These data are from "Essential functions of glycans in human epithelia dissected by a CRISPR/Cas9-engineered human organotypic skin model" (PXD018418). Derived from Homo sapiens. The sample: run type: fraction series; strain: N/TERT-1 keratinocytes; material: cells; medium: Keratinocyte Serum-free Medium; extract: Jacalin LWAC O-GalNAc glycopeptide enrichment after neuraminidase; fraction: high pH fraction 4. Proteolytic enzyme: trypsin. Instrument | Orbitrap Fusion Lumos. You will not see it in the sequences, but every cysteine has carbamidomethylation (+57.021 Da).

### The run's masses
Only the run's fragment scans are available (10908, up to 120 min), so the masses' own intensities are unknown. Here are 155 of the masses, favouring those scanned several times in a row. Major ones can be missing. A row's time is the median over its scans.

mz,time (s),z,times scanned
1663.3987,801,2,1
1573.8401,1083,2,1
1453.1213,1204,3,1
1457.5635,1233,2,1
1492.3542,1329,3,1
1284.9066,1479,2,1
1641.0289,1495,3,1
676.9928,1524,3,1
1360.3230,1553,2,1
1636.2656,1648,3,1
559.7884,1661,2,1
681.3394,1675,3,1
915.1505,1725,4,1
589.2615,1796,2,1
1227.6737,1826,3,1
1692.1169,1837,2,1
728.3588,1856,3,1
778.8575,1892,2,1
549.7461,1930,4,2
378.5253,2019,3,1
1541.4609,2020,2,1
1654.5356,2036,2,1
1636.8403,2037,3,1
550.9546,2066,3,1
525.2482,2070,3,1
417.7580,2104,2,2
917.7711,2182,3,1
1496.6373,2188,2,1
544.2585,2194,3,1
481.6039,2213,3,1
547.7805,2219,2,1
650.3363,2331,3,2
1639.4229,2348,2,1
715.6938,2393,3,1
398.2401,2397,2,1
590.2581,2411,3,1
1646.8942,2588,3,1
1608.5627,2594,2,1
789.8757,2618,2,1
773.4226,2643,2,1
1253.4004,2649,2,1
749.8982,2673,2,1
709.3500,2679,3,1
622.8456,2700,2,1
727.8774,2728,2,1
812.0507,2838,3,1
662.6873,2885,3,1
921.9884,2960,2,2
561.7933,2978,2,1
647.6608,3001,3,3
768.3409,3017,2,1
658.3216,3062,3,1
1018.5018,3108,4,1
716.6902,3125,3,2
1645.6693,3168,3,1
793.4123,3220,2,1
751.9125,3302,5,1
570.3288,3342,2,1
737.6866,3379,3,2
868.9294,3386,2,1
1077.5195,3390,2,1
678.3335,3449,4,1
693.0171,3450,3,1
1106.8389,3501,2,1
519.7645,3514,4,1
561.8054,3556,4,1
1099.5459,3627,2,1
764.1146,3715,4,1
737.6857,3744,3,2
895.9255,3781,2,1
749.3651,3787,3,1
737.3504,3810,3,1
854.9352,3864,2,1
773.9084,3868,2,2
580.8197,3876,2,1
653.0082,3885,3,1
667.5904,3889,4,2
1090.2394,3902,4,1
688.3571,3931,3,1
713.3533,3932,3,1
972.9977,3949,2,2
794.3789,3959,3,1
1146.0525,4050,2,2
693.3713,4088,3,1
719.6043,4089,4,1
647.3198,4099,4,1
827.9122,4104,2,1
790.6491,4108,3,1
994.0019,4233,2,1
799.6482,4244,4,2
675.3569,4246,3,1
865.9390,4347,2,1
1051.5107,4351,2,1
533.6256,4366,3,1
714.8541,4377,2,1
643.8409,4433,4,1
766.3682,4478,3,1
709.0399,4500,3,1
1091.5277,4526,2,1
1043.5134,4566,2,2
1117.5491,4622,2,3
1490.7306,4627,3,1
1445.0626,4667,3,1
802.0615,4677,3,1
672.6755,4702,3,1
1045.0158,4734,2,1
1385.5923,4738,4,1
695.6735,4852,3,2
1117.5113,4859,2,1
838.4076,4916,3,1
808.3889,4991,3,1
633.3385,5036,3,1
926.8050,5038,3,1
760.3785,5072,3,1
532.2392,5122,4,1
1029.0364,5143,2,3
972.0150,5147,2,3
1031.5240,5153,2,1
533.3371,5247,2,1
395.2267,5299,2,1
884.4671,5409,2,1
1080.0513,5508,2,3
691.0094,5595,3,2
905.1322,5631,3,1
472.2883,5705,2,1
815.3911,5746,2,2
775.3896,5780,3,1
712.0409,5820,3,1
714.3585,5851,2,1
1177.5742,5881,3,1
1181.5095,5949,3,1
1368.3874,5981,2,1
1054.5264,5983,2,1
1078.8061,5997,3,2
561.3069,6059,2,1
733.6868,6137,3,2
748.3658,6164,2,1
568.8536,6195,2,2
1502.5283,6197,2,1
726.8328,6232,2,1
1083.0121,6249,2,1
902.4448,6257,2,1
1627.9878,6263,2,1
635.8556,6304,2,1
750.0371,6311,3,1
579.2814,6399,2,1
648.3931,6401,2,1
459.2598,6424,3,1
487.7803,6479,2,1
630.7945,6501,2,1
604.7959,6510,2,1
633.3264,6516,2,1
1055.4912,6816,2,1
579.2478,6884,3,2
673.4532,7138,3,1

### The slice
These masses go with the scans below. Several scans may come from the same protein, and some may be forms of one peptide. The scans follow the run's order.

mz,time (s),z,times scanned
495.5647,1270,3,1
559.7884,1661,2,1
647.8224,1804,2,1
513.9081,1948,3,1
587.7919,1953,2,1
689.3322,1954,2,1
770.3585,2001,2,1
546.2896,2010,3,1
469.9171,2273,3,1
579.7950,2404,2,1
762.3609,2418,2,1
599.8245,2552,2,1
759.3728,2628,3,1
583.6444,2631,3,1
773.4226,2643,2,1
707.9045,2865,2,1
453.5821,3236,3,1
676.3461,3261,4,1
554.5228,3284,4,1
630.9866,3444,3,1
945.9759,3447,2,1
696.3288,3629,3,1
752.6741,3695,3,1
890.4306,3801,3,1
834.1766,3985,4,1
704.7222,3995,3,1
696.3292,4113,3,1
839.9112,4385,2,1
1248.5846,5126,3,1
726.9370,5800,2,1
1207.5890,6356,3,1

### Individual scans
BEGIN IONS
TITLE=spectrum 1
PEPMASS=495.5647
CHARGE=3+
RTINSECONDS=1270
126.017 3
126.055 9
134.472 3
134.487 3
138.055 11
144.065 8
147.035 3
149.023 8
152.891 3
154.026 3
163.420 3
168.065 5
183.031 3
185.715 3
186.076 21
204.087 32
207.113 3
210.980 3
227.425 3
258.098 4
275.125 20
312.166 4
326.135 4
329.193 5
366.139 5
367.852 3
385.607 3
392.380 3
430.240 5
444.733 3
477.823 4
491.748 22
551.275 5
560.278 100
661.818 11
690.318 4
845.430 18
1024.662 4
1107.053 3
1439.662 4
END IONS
Fragment matches:
329.193	y3 +PGR
430.240	y4 +T
845.430	y8
491.748	y9 2+ +H
275.125	b2 +HH
690.318	b6
312.166	y3-NH3
207.113	y4-NH3 2+
138.055	oxonium HexNAc fragment
144.065	oxonium HexNAc fragment
168.065	oxonium HexNAc-2H2O
186.076	oxonium HexNAc-H2O
204.087	oxonium HexNAc
366.139	oxonium HexHexNAc
560.278	Y0 2+
661.818	Y1 2+
Rank 1: HHCAAIT(O-HexNAc1Hex1)PGR
Assignment confidence: 0.90
Source protein: Golgi apparatus protein 1 (GLG1, Q92896)

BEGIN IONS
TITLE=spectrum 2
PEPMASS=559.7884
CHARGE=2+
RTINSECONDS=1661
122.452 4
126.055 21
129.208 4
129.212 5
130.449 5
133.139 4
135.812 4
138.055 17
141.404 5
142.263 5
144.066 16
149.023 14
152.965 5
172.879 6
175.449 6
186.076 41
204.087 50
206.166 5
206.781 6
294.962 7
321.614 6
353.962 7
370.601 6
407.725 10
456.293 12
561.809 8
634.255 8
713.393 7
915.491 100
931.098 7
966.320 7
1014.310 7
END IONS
Fragment matches:
456.293	y4
713.393	y6 +QE
407.725	y7 2+ +T
138.055	oxonium HexNAc fragment
144.066	oxonium HexNAc fragment
186.076	oxonium HexNAc-H2O
204.087	oxonium HexNAc
915.491	Y0
Rank 1: TTQEPLAR with O-linked sugar of composition HexNAc1 (+203.079 Da) (unlocalised)
Assignment confidence: 0.90
Source protein: Amyloid-beta precursor protein (APP, P05067)

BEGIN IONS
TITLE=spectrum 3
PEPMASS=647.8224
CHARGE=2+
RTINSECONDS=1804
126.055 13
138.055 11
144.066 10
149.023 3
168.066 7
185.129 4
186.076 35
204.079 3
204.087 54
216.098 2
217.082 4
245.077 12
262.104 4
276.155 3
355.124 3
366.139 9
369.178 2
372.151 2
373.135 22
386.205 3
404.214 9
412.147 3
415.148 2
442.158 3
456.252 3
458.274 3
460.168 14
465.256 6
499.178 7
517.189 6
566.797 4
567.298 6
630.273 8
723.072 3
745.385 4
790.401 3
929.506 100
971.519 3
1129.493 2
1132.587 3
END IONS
Fragment matches: nothing assigned
Rank 1: unknown

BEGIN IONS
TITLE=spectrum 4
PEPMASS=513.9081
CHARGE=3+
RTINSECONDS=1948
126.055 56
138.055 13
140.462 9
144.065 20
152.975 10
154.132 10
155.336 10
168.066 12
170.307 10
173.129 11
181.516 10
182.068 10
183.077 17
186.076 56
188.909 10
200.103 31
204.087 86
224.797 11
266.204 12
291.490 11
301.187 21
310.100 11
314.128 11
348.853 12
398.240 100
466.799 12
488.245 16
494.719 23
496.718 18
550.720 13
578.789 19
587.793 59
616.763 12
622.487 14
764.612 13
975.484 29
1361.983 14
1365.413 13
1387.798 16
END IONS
Fragment matches: nothing assigned
Rank 1: unknown

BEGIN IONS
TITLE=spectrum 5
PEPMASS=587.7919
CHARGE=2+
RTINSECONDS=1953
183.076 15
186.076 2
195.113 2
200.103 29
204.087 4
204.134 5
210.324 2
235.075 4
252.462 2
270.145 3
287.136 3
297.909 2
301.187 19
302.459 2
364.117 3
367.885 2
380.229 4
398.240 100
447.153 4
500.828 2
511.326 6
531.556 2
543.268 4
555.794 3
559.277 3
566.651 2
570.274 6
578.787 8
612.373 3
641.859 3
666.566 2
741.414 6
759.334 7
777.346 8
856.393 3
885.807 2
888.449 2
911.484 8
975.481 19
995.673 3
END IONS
Fragment matches:
204.134	y2 +GK
301.187	y3 +P
398.240	y4 +P
511.326	y5 +L
612.373	y6 +T
741.414	y7 +E
888.449	y8 +M(ox)
975.481	y9 +S
200.103	b2 +AQ
287.136	b3 +S
777.346	b7
380.229	y4-H2O
911.484	y9-CH4SO
543.268	y10-H2O 2+
183.076	b2-NH3
759.334	b7-H2O
856.393	b8-H2O
555.794	parent-CH4SO 2+
578.787	parent-H2O 2+
195.113	internal PP
235.075	internal SM(ox)
364.117	internal SM(ox)E
Rank 1: AQSM(ox)ETLPPGK
Assignment confidence: 0.99
Source protein: Polypeptide N-acetylgalactosaminyltransferase 2 (GALNT2, Q10471)

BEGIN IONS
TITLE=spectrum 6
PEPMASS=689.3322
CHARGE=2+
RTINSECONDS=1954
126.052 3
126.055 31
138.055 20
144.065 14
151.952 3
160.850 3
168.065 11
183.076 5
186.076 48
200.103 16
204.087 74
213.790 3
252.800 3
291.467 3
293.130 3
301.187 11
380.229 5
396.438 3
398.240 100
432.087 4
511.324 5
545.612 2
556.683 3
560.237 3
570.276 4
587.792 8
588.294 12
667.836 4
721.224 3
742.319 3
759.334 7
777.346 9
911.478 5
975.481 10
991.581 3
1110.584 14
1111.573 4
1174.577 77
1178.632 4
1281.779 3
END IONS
Fragment matches:
301.187	y3 +PGK
398.240	y4 +P
511.324	y5 +L
975.481	y9
200.103	b2 +AQ
777.346	b7
380.229	y4-H2O
911.478	y9-CH4SO
183.076	b2-NH3
759.334	b7-H2O
138.055	oxonium HexNAc fragment
144.065	oxonium HexNAc fragment
168.065	oxonium HexNAc-2H2O
186.076	oxonium HexNAc-H2O
204.087	oxonium HexNAc
587.792	Y0 2+
1174.577	Y0
Rank 1: AQSM(ox)ETLPPGK with O-linked sugar of composition HexNAc1 (+203.079 Da) (unlocalised)
Assignment confidence: 0.90
Source protein: Polypeptide N-acetylgalactosaminyltransferase 2 (GALNT2, Q10471)

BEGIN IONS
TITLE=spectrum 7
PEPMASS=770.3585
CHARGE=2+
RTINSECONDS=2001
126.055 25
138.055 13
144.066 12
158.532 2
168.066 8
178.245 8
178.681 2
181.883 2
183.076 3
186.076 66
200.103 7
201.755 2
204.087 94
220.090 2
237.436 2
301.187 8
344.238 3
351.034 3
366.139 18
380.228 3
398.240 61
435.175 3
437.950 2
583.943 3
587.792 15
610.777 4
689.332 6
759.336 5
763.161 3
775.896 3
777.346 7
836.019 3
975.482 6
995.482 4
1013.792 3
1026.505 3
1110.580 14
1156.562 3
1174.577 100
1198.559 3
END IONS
Fragment matches: nothing assigned
Rank 1: unknown

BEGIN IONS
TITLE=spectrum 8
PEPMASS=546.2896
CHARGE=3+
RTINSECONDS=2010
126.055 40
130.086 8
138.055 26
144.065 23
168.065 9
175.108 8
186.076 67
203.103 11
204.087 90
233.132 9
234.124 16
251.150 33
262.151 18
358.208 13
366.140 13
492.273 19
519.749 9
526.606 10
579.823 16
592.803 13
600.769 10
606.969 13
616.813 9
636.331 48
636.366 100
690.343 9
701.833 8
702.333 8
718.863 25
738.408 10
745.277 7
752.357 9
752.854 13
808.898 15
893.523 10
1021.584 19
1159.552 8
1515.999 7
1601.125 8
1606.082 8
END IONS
Fragment matches:
358.208	y3 +PNK
893.523	y8
1021.584	y9 +Q
579.823	y10 2+ +H
251.150	b2 +IH
130.086	y1-NH3
138.055	oxonium HexNAc fragment
144.065	oxonium HexNAc fragment
168.065	oxonium HexNAc-2H2O
186.076	oxonium HexNAc-H2O
204.087	oxonium HexNAc
366.140	oxonium HexHexNAc
492.273	Y1 3+
636.366	Y0 2+
Rank 1: IHQAIT(O-HexNAc1Hex1)LHPNK
Assignment confidence: 0.90
Source protein: Chondroitin sulfate synthase 1 (CHSY1, Q86X52)

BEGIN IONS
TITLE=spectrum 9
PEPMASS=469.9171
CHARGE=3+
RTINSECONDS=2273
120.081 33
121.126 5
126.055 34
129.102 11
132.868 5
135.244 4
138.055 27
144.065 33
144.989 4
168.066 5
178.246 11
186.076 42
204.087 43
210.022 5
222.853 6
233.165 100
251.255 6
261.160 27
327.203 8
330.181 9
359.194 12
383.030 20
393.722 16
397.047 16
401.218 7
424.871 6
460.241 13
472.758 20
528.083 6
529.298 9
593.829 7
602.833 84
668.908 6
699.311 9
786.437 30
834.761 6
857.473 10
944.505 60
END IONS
Fragment matches:
359.194	y3 +PDK
460.241	y4 +T
786.437	y7 +PTK
393.722	y7 2+
857.473	y8 +A
944.505	y9 +S
472.758	y9 2+
529.298	y10 2+ +I
261.160	b2 +FI
129.102	y1-H2O
330.181	b3-H2O
401.218	b4-H2O
233.165	a2
138.055	oxonium HexNAc fragment
144.065	oxonium HexNAc fragment
168.066	oxonium HexNAc-2H2O
186.076	oxonium HexNAc-H2O
204.087	oxonium HexNAc
602.833	Y0 2+
327.203	internal PTK
120.081	Imm-F
Rank 1: FISAPTKTPDK plus O-linked sugar of composition HexNAc1 (+203.079 Da), site not determined
Assignment confidence: 0.90
Source protein: Procollagen galactosyltransferase 1 (COLGALT1, Q8NBJ5)

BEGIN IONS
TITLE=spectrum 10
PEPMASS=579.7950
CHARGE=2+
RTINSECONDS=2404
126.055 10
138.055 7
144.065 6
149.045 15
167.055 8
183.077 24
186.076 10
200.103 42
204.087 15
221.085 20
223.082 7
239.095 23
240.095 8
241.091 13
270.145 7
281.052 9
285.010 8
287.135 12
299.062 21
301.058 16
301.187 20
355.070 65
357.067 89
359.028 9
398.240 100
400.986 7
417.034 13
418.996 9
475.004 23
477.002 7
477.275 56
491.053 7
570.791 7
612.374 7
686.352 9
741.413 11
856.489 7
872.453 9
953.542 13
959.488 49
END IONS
Against scan 5, the neutral mass is about 15.99 Da lighter. Shared peaks include that scan's b2, b3, y3, y4, y6 and y7. Shifted by that mass: scan 5's y8 to 872.453, y9 to 959.488.
Fragment matches:
301.187	y3 +PGK
398.240	y4 +P
612.374	y6 +TL
741.413	y7 +E
872.453	y8 +M
959.488	y9 +S
200.103	b2 +AQ
287.135	b3 +S
183.077	b2-NH3
570.791	parent-H2O 2+
Rank 1: AQSMETLPPGK
Assignment confidence: 0.99
Source protein: Polypeptide N-acetylgalactosaminyltransferase 2 (GALNT2, Q10471)

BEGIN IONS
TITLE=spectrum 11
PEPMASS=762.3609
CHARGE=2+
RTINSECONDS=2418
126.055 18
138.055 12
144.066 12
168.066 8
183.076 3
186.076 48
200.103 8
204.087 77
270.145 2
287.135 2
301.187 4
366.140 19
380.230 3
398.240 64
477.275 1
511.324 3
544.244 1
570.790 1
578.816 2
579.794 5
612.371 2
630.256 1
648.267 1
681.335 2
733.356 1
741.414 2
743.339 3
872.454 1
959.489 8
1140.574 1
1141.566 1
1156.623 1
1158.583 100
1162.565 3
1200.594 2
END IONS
Fragment matches:
301.187	y3 +PGK
398.240	y4 +P
511.324	y5 +L
612.371	y6 +T
741.414	y7 +E
872.454	y8 +M
959.489	y9 +S
200.103	b2 +AQ
287.135	b3 +S
648.267	b6 +MET
380.230	y4-H2O
183.076	b2-NH3
630.256	b6-H2O
743.339	b7-H2O
138.055	oxonium HexNAc fragment
144.066	oxonium HexNAc fragment
168.066	oxonium HexNAc-2H2O
186.076	oxonium HexNAc-H2O
204.087	oxonium HexNAc
366.140	oxonium HexHexNAc
579.794	Y0 2+
681.335	Y1 2+
1158.583	Y0
Rank 1: AQSMETLPPGK, carrying O-linked sugar of composition HexNAc1Hex1 (+365.132 Da) at an undetermined site
Assignment confidence: 0.90
Source protein: Polypeptide N-acetylgalactosaminyltransferase 2 (GALNT2, Q10471)

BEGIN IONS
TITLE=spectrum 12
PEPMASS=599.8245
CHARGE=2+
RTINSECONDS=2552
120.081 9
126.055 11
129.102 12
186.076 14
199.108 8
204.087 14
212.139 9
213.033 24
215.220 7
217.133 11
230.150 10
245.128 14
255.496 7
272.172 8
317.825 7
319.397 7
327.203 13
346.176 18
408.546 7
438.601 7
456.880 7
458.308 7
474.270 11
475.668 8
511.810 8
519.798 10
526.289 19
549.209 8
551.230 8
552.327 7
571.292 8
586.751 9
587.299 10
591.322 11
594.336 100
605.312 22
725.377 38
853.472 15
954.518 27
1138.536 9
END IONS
Fragment matches:
272.172	y2 +PR
594.336	y5 +PPQ
725.377	y6 +M
853.472	y7 +K
954.518	y8 +T
526.289	y9 2+ +P
245.128	b2 +FP
346.176	b3 +T
474.270	b4 +K
605.312	b5 +M
587.299	b5-H2O
217.133	a2
199.108	internal PT
212.139	internal TK-H2O
230.150	internal TK
327.203	internal PTK
120.081	Imm-F
Rank 1: FPTKMPPQPR
Assignment confidence: 0.99
Source protein: Matrix metalloproteinase-14 (MMP14, P50281)

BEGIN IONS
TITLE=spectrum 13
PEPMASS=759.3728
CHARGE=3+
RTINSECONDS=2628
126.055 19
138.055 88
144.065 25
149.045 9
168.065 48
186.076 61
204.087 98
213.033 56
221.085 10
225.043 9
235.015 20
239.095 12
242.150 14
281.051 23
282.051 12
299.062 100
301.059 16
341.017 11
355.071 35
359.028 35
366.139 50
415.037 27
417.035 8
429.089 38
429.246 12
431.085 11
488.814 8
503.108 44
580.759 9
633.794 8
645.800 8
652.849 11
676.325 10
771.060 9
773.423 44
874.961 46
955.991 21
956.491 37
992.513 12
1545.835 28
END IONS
Fragment matches: nothing assigned
Rank 1: no peptide assigned

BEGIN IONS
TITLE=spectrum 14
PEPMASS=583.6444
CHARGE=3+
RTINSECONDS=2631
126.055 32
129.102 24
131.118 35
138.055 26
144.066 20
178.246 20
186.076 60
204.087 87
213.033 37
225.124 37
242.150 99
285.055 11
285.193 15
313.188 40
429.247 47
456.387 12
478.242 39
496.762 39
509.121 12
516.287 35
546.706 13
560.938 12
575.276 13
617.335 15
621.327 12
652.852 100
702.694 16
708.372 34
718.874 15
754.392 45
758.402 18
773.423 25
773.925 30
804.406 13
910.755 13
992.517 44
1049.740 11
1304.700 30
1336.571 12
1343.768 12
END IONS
Fragment matches: nothing assigned
Rank 1: unassigned

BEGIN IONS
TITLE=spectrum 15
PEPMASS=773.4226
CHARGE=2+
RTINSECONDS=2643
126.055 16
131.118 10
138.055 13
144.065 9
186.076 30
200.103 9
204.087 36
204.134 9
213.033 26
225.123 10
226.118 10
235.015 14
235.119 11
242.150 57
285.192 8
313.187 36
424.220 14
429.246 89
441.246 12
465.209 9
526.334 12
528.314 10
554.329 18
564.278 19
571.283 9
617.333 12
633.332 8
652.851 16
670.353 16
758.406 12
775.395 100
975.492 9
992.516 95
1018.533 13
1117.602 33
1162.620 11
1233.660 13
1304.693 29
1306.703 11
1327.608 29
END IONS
Fragment matches:
204.134	y2 +GK
429.246	y4 +PQ
528.314	y5 +V
758.406	y7 +TE
992.516	y9 +PH
1162.620	y11 +GL
1233.660	y12 +A
617.333	y12 2+
1304.693	y13 +A
652.851	y13 2+
242.150	b2 +LQ
313.187	b3 +A
441.246	b5 +AG
554.329	b6 +L
1018.533	b10
1117.602	b11 +V
975.492	y9-NH3
225.123	b2-NH3
424.220	b5-NH3
285.192	a3
526.334	a6
200.103	internal QA
226.118	internal PQ
235.119	internal PH
465.209	internal PHTE
564.278	internal PHTEV
Rank 1: LQAAGLPHTEVPQGK
Assignment confidence: 0.99
Source protein: Golgi membrane protein 1 (GOLM1, Q8NBJ4)

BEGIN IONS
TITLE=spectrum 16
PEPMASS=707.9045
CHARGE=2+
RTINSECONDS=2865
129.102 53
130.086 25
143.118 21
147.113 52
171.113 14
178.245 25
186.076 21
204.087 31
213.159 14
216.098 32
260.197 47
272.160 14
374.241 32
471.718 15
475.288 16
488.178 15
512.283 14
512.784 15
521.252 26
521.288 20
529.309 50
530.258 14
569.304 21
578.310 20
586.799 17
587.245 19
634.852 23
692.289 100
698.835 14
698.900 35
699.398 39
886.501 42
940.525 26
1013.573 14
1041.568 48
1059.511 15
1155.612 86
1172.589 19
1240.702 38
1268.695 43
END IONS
Fragment matches:
147.113	y1 +K
260.197	y2 +I
374.241	y3 +N
475.288	y4 +T
886.501	y9
171.113	b2 +GL
272.160	b3 +T
529.309	b5 +TR
940.525	b10
1041.568	b11 +T
521.288	b11 2+
1155.612	b12 +N
578.310	b12 2+
1268.695	b13 +I
634.852	b13 2+
129.102	y1-H2O
130.086	y1-NH3
512.283	b5-NH3
569.304	b12-H2O 2+
143.118	a2
1013.573	a11
1240.702	a13
698.900	parent-H2O 2+
699.398	parent-NH3 2+
216.098	internal TN
Rank 1: GLTTRPGSGLTNIK
Assignment confidence: 0.99
Source protein: Amyloid-beta precursor protein (APP, P05067)

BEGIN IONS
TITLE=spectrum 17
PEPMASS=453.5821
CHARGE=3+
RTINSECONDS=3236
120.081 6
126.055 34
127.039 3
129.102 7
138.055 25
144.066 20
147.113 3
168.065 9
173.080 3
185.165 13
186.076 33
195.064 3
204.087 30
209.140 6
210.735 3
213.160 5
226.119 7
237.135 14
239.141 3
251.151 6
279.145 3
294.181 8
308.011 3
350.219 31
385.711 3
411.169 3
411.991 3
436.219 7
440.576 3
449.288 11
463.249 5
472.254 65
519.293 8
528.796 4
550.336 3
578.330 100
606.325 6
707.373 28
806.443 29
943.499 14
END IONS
Fragment matches:
147.113	y1 +K
294.181	y2 +F
519.293	y4 +PQ
606.325	y5 +S
707.373	y6 +T
806.443	y7 +V
943.499	y8 +H
472.254	y8 2+
528.796	y9 2+ +I
213.160	b2 +VI
350.219	b3 +H
449.288	b4 +V
550.336	b5 +T
129.102	y1-H2O
463.249	y8-H2O 2+
185.165	a2
138.055	oxonium HexNAc fragment
144.066	oxonium HexNAc fragment
168.065	oxonium HexNAc-2H2O
186.076	oxonium HexNAc-H2O
204.087	oxonium HexNAc
578.330	Y0 2+
209.140	internal HV-CO
226.119	internal PQ
237.135	internal HV
251.151	internal IH
120.081	Imm-F
Rank 1: VIHVTSPQFK with O-linked sugar of composition HexNAc1 (+203.079 Da) (unlocalised)
Assignment confidence: 0.90
Source protein: Protocadherin Fat 1 (FAT1, Q14517)

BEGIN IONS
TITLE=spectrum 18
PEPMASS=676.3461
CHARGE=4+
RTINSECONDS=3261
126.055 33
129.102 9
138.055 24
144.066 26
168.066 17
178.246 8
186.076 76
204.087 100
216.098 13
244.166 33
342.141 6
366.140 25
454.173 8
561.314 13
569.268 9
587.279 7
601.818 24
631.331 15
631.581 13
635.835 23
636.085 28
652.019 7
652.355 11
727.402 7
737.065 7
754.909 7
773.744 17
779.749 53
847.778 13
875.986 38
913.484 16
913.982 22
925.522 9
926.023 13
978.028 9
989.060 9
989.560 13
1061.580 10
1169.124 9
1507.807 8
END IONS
Fragment matches: nothing assigned
Rank 1: not identified

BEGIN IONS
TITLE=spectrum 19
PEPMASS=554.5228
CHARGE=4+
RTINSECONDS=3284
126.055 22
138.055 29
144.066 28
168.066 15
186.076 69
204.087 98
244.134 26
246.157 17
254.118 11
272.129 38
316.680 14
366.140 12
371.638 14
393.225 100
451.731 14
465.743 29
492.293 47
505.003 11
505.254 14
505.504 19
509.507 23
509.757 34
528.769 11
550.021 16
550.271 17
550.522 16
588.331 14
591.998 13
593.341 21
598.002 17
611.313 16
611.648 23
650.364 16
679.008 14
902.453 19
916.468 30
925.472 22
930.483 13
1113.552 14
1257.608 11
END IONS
Fragment matches:
246.157	y2 +AR
393.225	y3 +F
492.293	y4 +V
593.341	y5 +T
650.364	y6 +G
902.453	b7
451.731	b7 2+
528.769	b9 2+ +PG
1113.552	b10 +G
1257.608	b12 +SG
316.680	y6-H2O 2+
930.483	y10-H2O
465.743	y10-H2O 2+
138.055	oxonium HexNAc fragment
144.066	oxonium HexNAc fragment
168.066	oxonium HexNAc-2H2O
186.076	oxonium HexNAc-H2O
204.087	oxonium HexNAc
366.140	oxonium HexHexNAc
925.472	Y0 2+
Rank 1: KQHPYTFPGGSGTVFAR, carrying O-linked sugar of composition HexNAc1Hex1 (+365.132 Da) at an undetermined site
Assignment confidence: 0.90
Source protein: Polypeptide N-acetylgalactosaminyltransferase 2 (GALNT2, Q10471)

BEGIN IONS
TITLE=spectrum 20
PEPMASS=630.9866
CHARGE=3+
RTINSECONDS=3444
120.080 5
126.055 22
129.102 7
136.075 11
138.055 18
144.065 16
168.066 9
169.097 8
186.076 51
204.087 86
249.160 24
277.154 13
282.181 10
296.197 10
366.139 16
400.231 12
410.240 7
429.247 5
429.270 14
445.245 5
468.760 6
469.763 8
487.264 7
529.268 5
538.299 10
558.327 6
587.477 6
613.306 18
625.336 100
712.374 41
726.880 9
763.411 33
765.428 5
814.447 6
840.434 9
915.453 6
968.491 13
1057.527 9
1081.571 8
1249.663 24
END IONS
Fragment matches:
400.231	y4
487.264	y5 +S
712.374	y7 +PQ
840.434	y8 +Q
968.491	y9 +Q
1081.571	y10 +L
1249.663	y12 +PA
625.336	y12 2+
277.154	b2 +YL
445.245	b4 +PA
558.327	b5 +L
814.447	b7 +QQ
249.160	a2
138.055	oxonium HexNAc fragment
144.065	oxonium HexNAc fragment
168.066	oxonium HexNAc-2H2O
186.076	oxonium HexNAc-H2O
204.087	oxonium HexNAc
366.139	oxonium HexHexNAc
763.411	Y0 2+
169.097	internal PA
282.181	internal LPA
410.240	internal PALQ
538.299	internal PALQQ
136.075	Imm-Y
Rank 1: YLPALQQPQS(O-HexNAc1Hex1)PARG
Assignment confidence: 0.90
Source protein: Xylosyl- and glucuronyltransferase LARGE2 (LARGE2, Q8N3Y3)

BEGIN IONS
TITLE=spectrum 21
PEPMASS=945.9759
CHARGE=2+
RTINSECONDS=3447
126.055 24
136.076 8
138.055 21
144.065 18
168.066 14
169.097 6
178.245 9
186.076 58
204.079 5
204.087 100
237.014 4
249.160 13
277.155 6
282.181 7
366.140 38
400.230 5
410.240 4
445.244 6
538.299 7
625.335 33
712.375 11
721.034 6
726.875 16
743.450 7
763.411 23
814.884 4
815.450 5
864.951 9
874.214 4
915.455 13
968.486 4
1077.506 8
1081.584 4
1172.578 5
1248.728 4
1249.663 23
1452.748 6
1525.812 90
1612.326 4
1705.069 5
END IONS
Fragment matches: nothing assigned
Rank 1: none found

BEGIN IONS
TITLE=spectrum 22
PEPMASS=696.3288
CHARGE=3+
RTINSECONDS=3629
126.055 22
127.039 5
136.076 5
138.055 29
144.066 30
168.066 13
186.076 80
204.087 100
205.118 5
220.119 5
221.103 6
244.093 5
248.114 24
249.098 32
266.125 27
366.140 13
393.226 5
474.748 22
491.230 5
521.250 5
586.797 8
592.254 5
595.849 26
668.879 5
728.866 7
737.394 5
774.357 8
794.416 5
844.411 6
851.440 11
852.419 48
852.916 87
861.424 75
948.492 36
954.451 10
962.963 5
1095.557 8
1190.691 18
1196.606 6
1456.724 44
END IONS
Fragment matches:
393.226	y3 +FAR
737.394	y7
794.416	y8 +G
851.440	y9 +G
948.492	y10 +P
474.748	y10 2+
1095.557	y11 +F
1196.606	y12 +T
1456.724	y14 +PY
728.866	y14 2+
266.125	b2 +QH
774.357	b6
248.114	b2-H2O
249.098	b2-NH3
138.055	oxonium HexNAc fragment
144.066	oxonium HexNAc fragment
168.066	oxonium HexNAc-2H2O
186.076	oxonium HexNAc-H2O
204.087	oxonium HexNAc
366.140	oxonium HexHexNAc
861.424	Y0 2+
962.963	Y1 2+
136.076	Imm-Y
Rank 1: QHPYTFPGGSGTVFAR plus O-linked sugar of composition HexNAc1Hex1 (+365.132 Da), site not determined
Assignment confidence: 0.90
Source protein: Polypeptide N-acetylgalactosaminyltransferase 2 (GALNT2, Q10471)

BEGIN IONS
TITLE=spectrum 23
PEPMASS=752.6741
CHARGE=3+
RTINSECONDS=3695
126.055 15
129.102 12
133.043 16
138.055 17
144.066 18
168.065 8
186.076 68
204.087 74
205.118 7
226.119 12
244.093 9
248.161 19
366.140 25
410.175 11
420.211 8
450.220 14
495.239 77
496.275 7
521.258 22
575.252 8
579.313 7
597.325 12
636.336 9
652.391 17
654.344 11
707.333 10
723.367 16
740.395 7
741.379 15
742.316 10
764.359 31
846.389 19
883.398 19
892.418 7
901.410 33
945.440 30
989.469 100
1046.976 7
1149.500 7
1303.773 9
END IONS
Fragment matches:
248.161	y2 +TK
450.220	y4 +SD
521.258	y5 +A
707.333	y6 +W
764.359	y7 +G
892.418	y8 +Q
989.469	y9 +P
495.239	y9 2+
1149.500	y10 +C
575.252	y10 2+
846.389	y16 2+
945.440	y18 2+ +PT
129.102	y1-H2O
226.119	internal PQ
496.275	internal PTPSL
597.325	internal PTPSLT
133.043	Imm-C(cam)
Rank 1: PGPDPTPSLTGSCPQGWASDTK
Assignment confidence: 0.90
Source protein: C-type mannose receptor 2 (MRC2, Q9UBG0)

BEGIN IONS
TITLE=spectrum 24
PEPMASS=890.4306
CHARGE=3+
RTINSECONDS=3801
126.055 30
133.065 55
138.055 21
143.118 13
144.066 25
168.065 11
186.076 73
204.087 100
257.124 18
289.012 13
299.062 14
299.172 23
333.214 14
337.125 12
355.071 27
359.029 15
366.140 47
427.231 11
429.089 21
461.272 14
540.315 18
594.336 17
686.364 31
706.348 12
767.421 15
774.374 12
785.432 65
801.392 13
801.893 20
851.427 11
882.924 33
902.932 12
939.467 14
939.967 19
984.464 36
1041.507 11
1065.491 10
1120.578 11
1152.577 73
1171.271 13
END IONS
Fragment matches: nothing assigned
Rank 1: unassigned

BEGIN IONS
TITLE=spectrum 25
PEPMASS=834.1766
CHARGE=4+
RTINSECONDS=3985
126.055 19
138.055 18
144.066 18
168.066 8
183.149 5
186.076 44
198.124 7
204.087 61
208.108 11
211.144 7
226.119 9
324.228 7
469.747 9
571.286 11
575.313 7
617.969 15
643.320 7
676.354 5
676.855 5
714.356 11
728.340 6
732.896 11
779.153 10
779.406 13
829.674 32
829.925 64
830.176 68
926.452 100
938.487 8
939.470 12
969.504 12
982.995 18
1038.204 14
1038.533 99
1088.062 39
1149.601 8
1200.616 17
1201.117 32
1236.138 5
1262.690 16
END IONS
Fragment matches: nothing assigned
Rank 1: none found

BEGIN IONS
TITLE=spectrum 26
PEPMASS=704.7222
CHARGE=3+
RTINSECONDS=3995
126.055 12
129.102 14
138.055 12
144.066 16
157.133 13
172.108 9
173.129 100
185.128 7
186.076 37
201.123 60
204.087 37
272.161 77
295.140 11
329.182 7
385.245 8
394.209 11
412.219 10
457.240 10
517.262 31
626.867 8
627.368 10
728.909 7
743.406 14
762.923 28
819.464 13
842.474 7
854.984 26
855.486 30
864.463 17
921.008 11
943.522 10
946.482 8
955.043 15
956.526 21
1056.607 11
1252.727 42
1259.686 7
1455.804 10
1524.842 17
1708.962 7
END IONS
Fragment matches:
743.406	y7
842.474	y8 +V
943.522	y9 +T
1056.607	y10 +L
1252.727	y12 +PV
626.867	y12 2+
1524.842	y15 +GSQ
762.923	y15 2+
819.464	y16 2+ +I
1708.962	y17 +A
854.984	y17 2+
201.123	b2 +SI
272.161	b3 +A
385.245	b4 +I
129.102	y1-H2O
173.129	a2
138.055	oxonium HexNAc fragment
144.066	oxonium HexNAc fragment
186.076	oxonium HexNAc-H2O
204.087	oxonium HexNAc
955.043	Y0 2+
157.133	internal IA-CO
185.128	internal IA
329.182	internal AIGS
412.219	internal SQPV
627.368	y12 2+ isotope
855.486	y17 2+ isotope
Rank 1: SIAIGSQPVLTVGTTHISK with O-linked sugar of composition HexNAc1 (+203.079 Da); the site is not settled
Assignment confidence: 0.90
Source protein: Endoplasmic reticulum lectin 1 (ERLEC1, Q96DZ1)

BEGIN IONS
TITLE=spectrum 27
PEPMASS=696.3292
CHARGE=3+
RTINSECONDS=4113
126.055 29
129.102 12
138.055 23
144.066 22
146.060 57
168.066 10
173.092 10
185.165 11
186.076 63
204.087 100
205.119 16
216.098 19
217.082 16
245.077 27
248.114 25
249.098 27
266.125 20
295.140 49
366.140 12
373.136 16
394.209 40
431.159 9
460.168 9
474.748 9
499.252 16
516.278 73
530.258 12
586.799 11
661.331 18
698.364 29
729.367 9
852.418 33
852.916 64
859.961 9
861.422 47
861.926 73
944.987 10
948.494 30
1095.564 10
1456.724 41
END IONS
Fragment matches: nothing assigned
Rank 1: unknown

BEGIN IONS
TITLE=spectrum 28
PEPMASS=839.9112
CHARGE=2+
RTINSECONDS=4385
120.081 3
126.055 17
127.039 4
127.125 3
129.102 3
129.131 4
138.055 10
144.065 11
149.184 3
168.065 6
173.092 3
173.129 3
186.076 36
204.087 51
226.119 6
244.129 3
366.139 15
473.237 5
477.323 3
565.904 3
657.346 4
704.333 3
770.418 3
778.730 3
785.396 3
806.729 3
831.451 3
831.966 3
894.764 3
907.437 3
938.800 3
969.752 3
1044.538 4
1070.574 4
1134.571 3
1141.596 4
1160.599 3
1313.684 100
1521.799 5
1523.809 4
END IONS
Fragment matches: nothing assigned
Rank 1: none found

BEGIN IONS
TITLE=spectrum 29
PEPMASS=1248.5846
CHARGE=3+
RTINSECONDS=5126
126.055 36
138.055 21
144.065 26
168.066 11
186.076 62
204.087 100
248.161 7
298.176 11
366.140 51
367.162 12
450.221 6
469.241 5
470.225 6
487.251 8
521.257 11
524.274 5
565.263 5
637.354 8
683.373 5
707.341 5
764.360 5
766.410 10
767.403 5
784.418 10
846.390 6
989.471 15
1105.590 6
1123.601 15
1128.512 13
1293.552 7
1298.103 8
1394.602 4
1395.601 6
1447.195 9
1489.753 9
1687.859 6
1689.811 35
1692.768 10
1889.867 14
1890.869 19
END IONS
Fragment matches:
248.161	y2 +TK
450.221	y4 +SD
521.257	y5 +A
707.341	y6 +W
764.360	y7 +G
989.471	y9 +PQ
1293.552	y12 +GSC
1394.602	y13 +T
846.390	y16 2+ +PSL
1889.867	y18 +PT
1128.512	y22 2+
1298.103	y25 2+ +PEL
487.251	b5
683.373	b7 +PV
784.418	b8 +T
1123.601	b11 +PEL
1489.753	b15
1687.859	b17 +PT
469.241	b5-H2O
470.225	b5-NH3
766.410	b8-H2O
767.403	b8-NH3
1105.590	b11-H2O
138.055	oxonium HexNAc fragment
144.065	oxonium HexNAc fragment
168.066	oxonium HexNAc-2H2O
186.076	oxonium HexNAc-H2O
204.087	oxonium HexNAc
366.140	oxonium HexHexNAc
1689.811	Y0 2+
298.176	internal TPV
367.162	internal PGPD
524.274	internal PVTPE
565.263	internal PGPDPT
637.354	internal PVTPEL
1395.601	y13 isotope
1890.869	y18 isotope
Rank 1: QSLGTPVTPELPGPDPTPSLTGSCPQGWASDTK with O-linked sugar of composition HexNAc1Hex1 (+365.132 Da); the site is not settled
Assignment confidence: 0.90
Source protein: C-type mannose receptor 2 (MRC2, Q9UBG0)

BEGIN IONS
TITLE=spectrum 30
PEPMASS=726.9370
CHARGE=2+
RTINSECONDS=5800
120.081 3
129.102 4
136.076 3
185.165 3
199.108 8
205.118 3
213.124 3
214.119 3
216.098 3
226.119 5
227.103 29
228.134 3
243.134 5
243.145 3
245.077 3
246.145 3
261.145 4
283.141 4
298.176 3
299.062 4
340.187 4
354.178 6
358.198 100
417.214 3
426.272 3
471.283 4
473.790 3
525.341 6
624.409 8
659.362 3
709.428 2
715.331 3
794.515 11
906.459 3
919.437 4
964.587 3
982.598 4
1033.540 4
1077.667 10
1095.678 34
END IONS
Fragment matches:
261.145	y2 +EI
358.198	y3 +P
471.283	y4 +L
659.362	y6 +ST
298.176	b3 +SPI
426.272	b4 +K
525.341	b5 +V
624.409	b6 +V
794.515	b8 +GL
982.598	b10 +ST
1095.678	b11 +L
243.134	y2-H2O
340.187	y3-H2O
964.587	b10-H2O
1077.667	b11-H2O
199.108	internal PE-CO
227.103	internal PE
Rank 1: SPIKVVGLSTLPEI
Assignment confidence: 0.99
Source protein: Alcohol dehydrogenase 1 (ADH1, P00330, Saccharomyces cerevisiae), a common contaminant

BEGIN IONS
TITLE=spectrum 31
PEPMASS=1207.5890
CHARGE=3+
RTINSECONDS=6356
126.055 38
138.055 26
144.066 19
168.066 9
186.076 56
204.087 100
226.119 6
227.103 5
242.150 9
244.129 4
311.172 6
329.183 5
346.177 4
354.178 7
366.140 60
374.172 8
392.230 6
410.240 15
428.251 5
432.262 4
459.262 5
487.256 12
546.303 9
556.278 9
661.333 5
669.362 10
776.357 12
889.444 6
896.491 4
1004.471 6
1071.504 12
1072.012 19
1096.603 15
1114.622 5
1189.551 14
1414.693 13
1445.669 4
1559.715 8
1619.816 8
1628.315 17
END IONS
Fragment matches:
432.262	y3 +WVK
546.303	y4 +N
661.333	y5 +D
776.357	y6 +D
889.444	y7 +I
1004.471	y8 +D
1189.551	y10 +GQ
1445.669	y12 +QQ
1559.715	y13 +N
1071.504	y19 2+
1414.693	y25 2+
242.150	b2 +QL
329.183	b3 +S
428.251	b4 +V
1114.622	b10
311.172	b3-H2O
410.240	b4-H2O
896.491	b8-H2O
1096.603	b10-H2O
138.055	oxonium HexNAc fragment
144.066	oxonium HexNAc fragment
168.066	oxonium HexNAc-2H2O
186.076	oxonium HexNAc-H2O
204.087	oxonium HexNAc
366.140	oxonium HexHexNAc
1628.315	Y0 2+
227.103	internal PE
374.172	internal PEF
487.256	internal PEFI
1072.012	y19 2+ isotope
Rank 1: QLSVPEFISLPVGTVENQQGQDIDDNWVK and O-linked sugar of composition HexNAc1Hex1 (+365.132 Da), position not fixed by the fragments
Assignment confidence: 0.90
Source protein: 45 kDa calcium-binding protein (SDF4, Q9BRK5)

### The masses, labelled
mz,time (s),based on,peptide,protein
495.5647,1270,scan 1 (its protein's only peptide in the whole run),HHCAAIT(O-HexNAc1Hex1)PGR,GLG1 (rests on one peptide)
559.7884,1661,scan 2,TTQEPLAR + O-linked sugar of composition HexNAc1 (+203.079 Da) (site open),APP
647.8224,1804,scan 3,unknown,-
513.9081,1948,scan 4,unknown,-
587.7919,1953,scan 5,AQSM(ox)ETLPPGK,GALNT2
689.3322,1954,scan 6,"AQSM(ox)ETLPPGK and O-linked sugar of composition HexNAc1 (+203.079 Da), position not fixed by the fragments",GALNT2
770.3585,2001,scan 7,unknown,-
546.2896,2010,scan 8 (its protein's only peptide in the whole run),IHQAIT(O-HexNAc1Hex1)LHPNK,CHSY1 (rests on one peptide)
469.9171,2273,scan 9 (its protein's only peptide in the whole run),"FISAPTKTPDK, carrying O-linked sugar of composition HexNAc1 (+203.079 Da) at an undetermined site",COLGALT1 (rests on one peptide)
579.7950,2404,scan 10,AQSMETLPPGK,GALNT2
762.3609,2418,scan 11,AQSMETLPPGK with O-linked sugar of composition HexNAc1Hex1 (+365.132 Da) (unlocalised),GALNT2
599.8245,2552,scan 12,FPTKMPPQPR,MMP14
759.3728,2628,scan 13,unknown,-
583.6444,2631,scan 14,unknown,-
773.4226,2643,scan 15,LQAAGLPHTEVPQGK,GOLM1
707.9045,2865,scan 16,GLTTRPGSGLTNIK,APP
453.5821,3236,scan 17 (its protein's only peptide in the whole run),"VIHVTSPQFK plus O-linked sugar of composition HexNAc1 (+203.079 Da), site not determined",FAT1 (rests on one peptide)
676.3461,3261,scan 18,unknown,-
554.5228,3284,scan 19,"KQHPYTFPGGSGTVFAR, carrying O-linked sugar of composition HexNAc1Hex1 (+365.132 Da) at an undetermined site",GALNT2
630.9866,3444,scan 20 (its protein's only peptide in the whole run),YLPALQQPQS(O-HexNAc1Hex1)PARG,LARGE2 (rests on one peptide)
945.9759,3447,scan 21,unknown,-
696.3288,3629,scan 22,QHPYTFPGGSGTVFAR with O-linked sugar of composition HexNAc1Hex1 (+365.132 Da); the site is not settled,GALNT2
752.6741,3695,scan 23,PGPDPTPSLTGSCPQGWASDTK,MRC2
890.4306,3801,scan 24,unknown,-
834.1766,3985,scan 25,unknown,-
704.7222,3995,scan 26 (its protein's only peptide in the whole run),SIAIGSQPVLTVGTTHISK + O-linked sugar of composition HexNAc1 (+203.079 Da) (site open),ERLEC1 (rests on one peptide)
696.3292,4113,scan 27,unknown,-
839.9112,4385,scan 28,unknown,-
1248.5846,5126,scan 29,QSLGTPVTPELPGPDPTPSLTGSCPQGWASDTK with O-linked sugar of composition HexNAc1Hex1 (+365.132 Da) (unlocalised),MRC2
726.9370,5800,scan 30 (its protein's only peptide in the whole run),SPIKVVGLSTLPEI,"ADH1 of Saccharomyces cerevisiae, a contaminant (rests on one peptide)"
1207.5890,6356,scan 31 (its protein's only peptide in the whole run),QLSVPEFISLPVGTVENQQGQDIDDNWVK with O-linked sugar of composition HexNAc1Hex1 (+365.132 Da); the site is not settled,SDF4 (rests on one peptide)

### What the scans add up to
- Scans 2 and 16: 2 peptides of Amyloid-beta precursor protein (APP, P05067). These scans cover residues 352-359 and 649-662 of its 770 residues.
- Scans 5, 6, 10, 11, 19 and 22: 3 peptides of Polypeptide N-acetylgalactosaminyltransferase 2 (GALNT2, Q10471). These scans cover residues 65-75 and 363-379 of its 571 residues.
- Scans 23 and 29: 2 peptides of C-type mannose receptor 2 (MRC2, Q9UBG0). These scans cover residues 646-678 of its 1479 residues.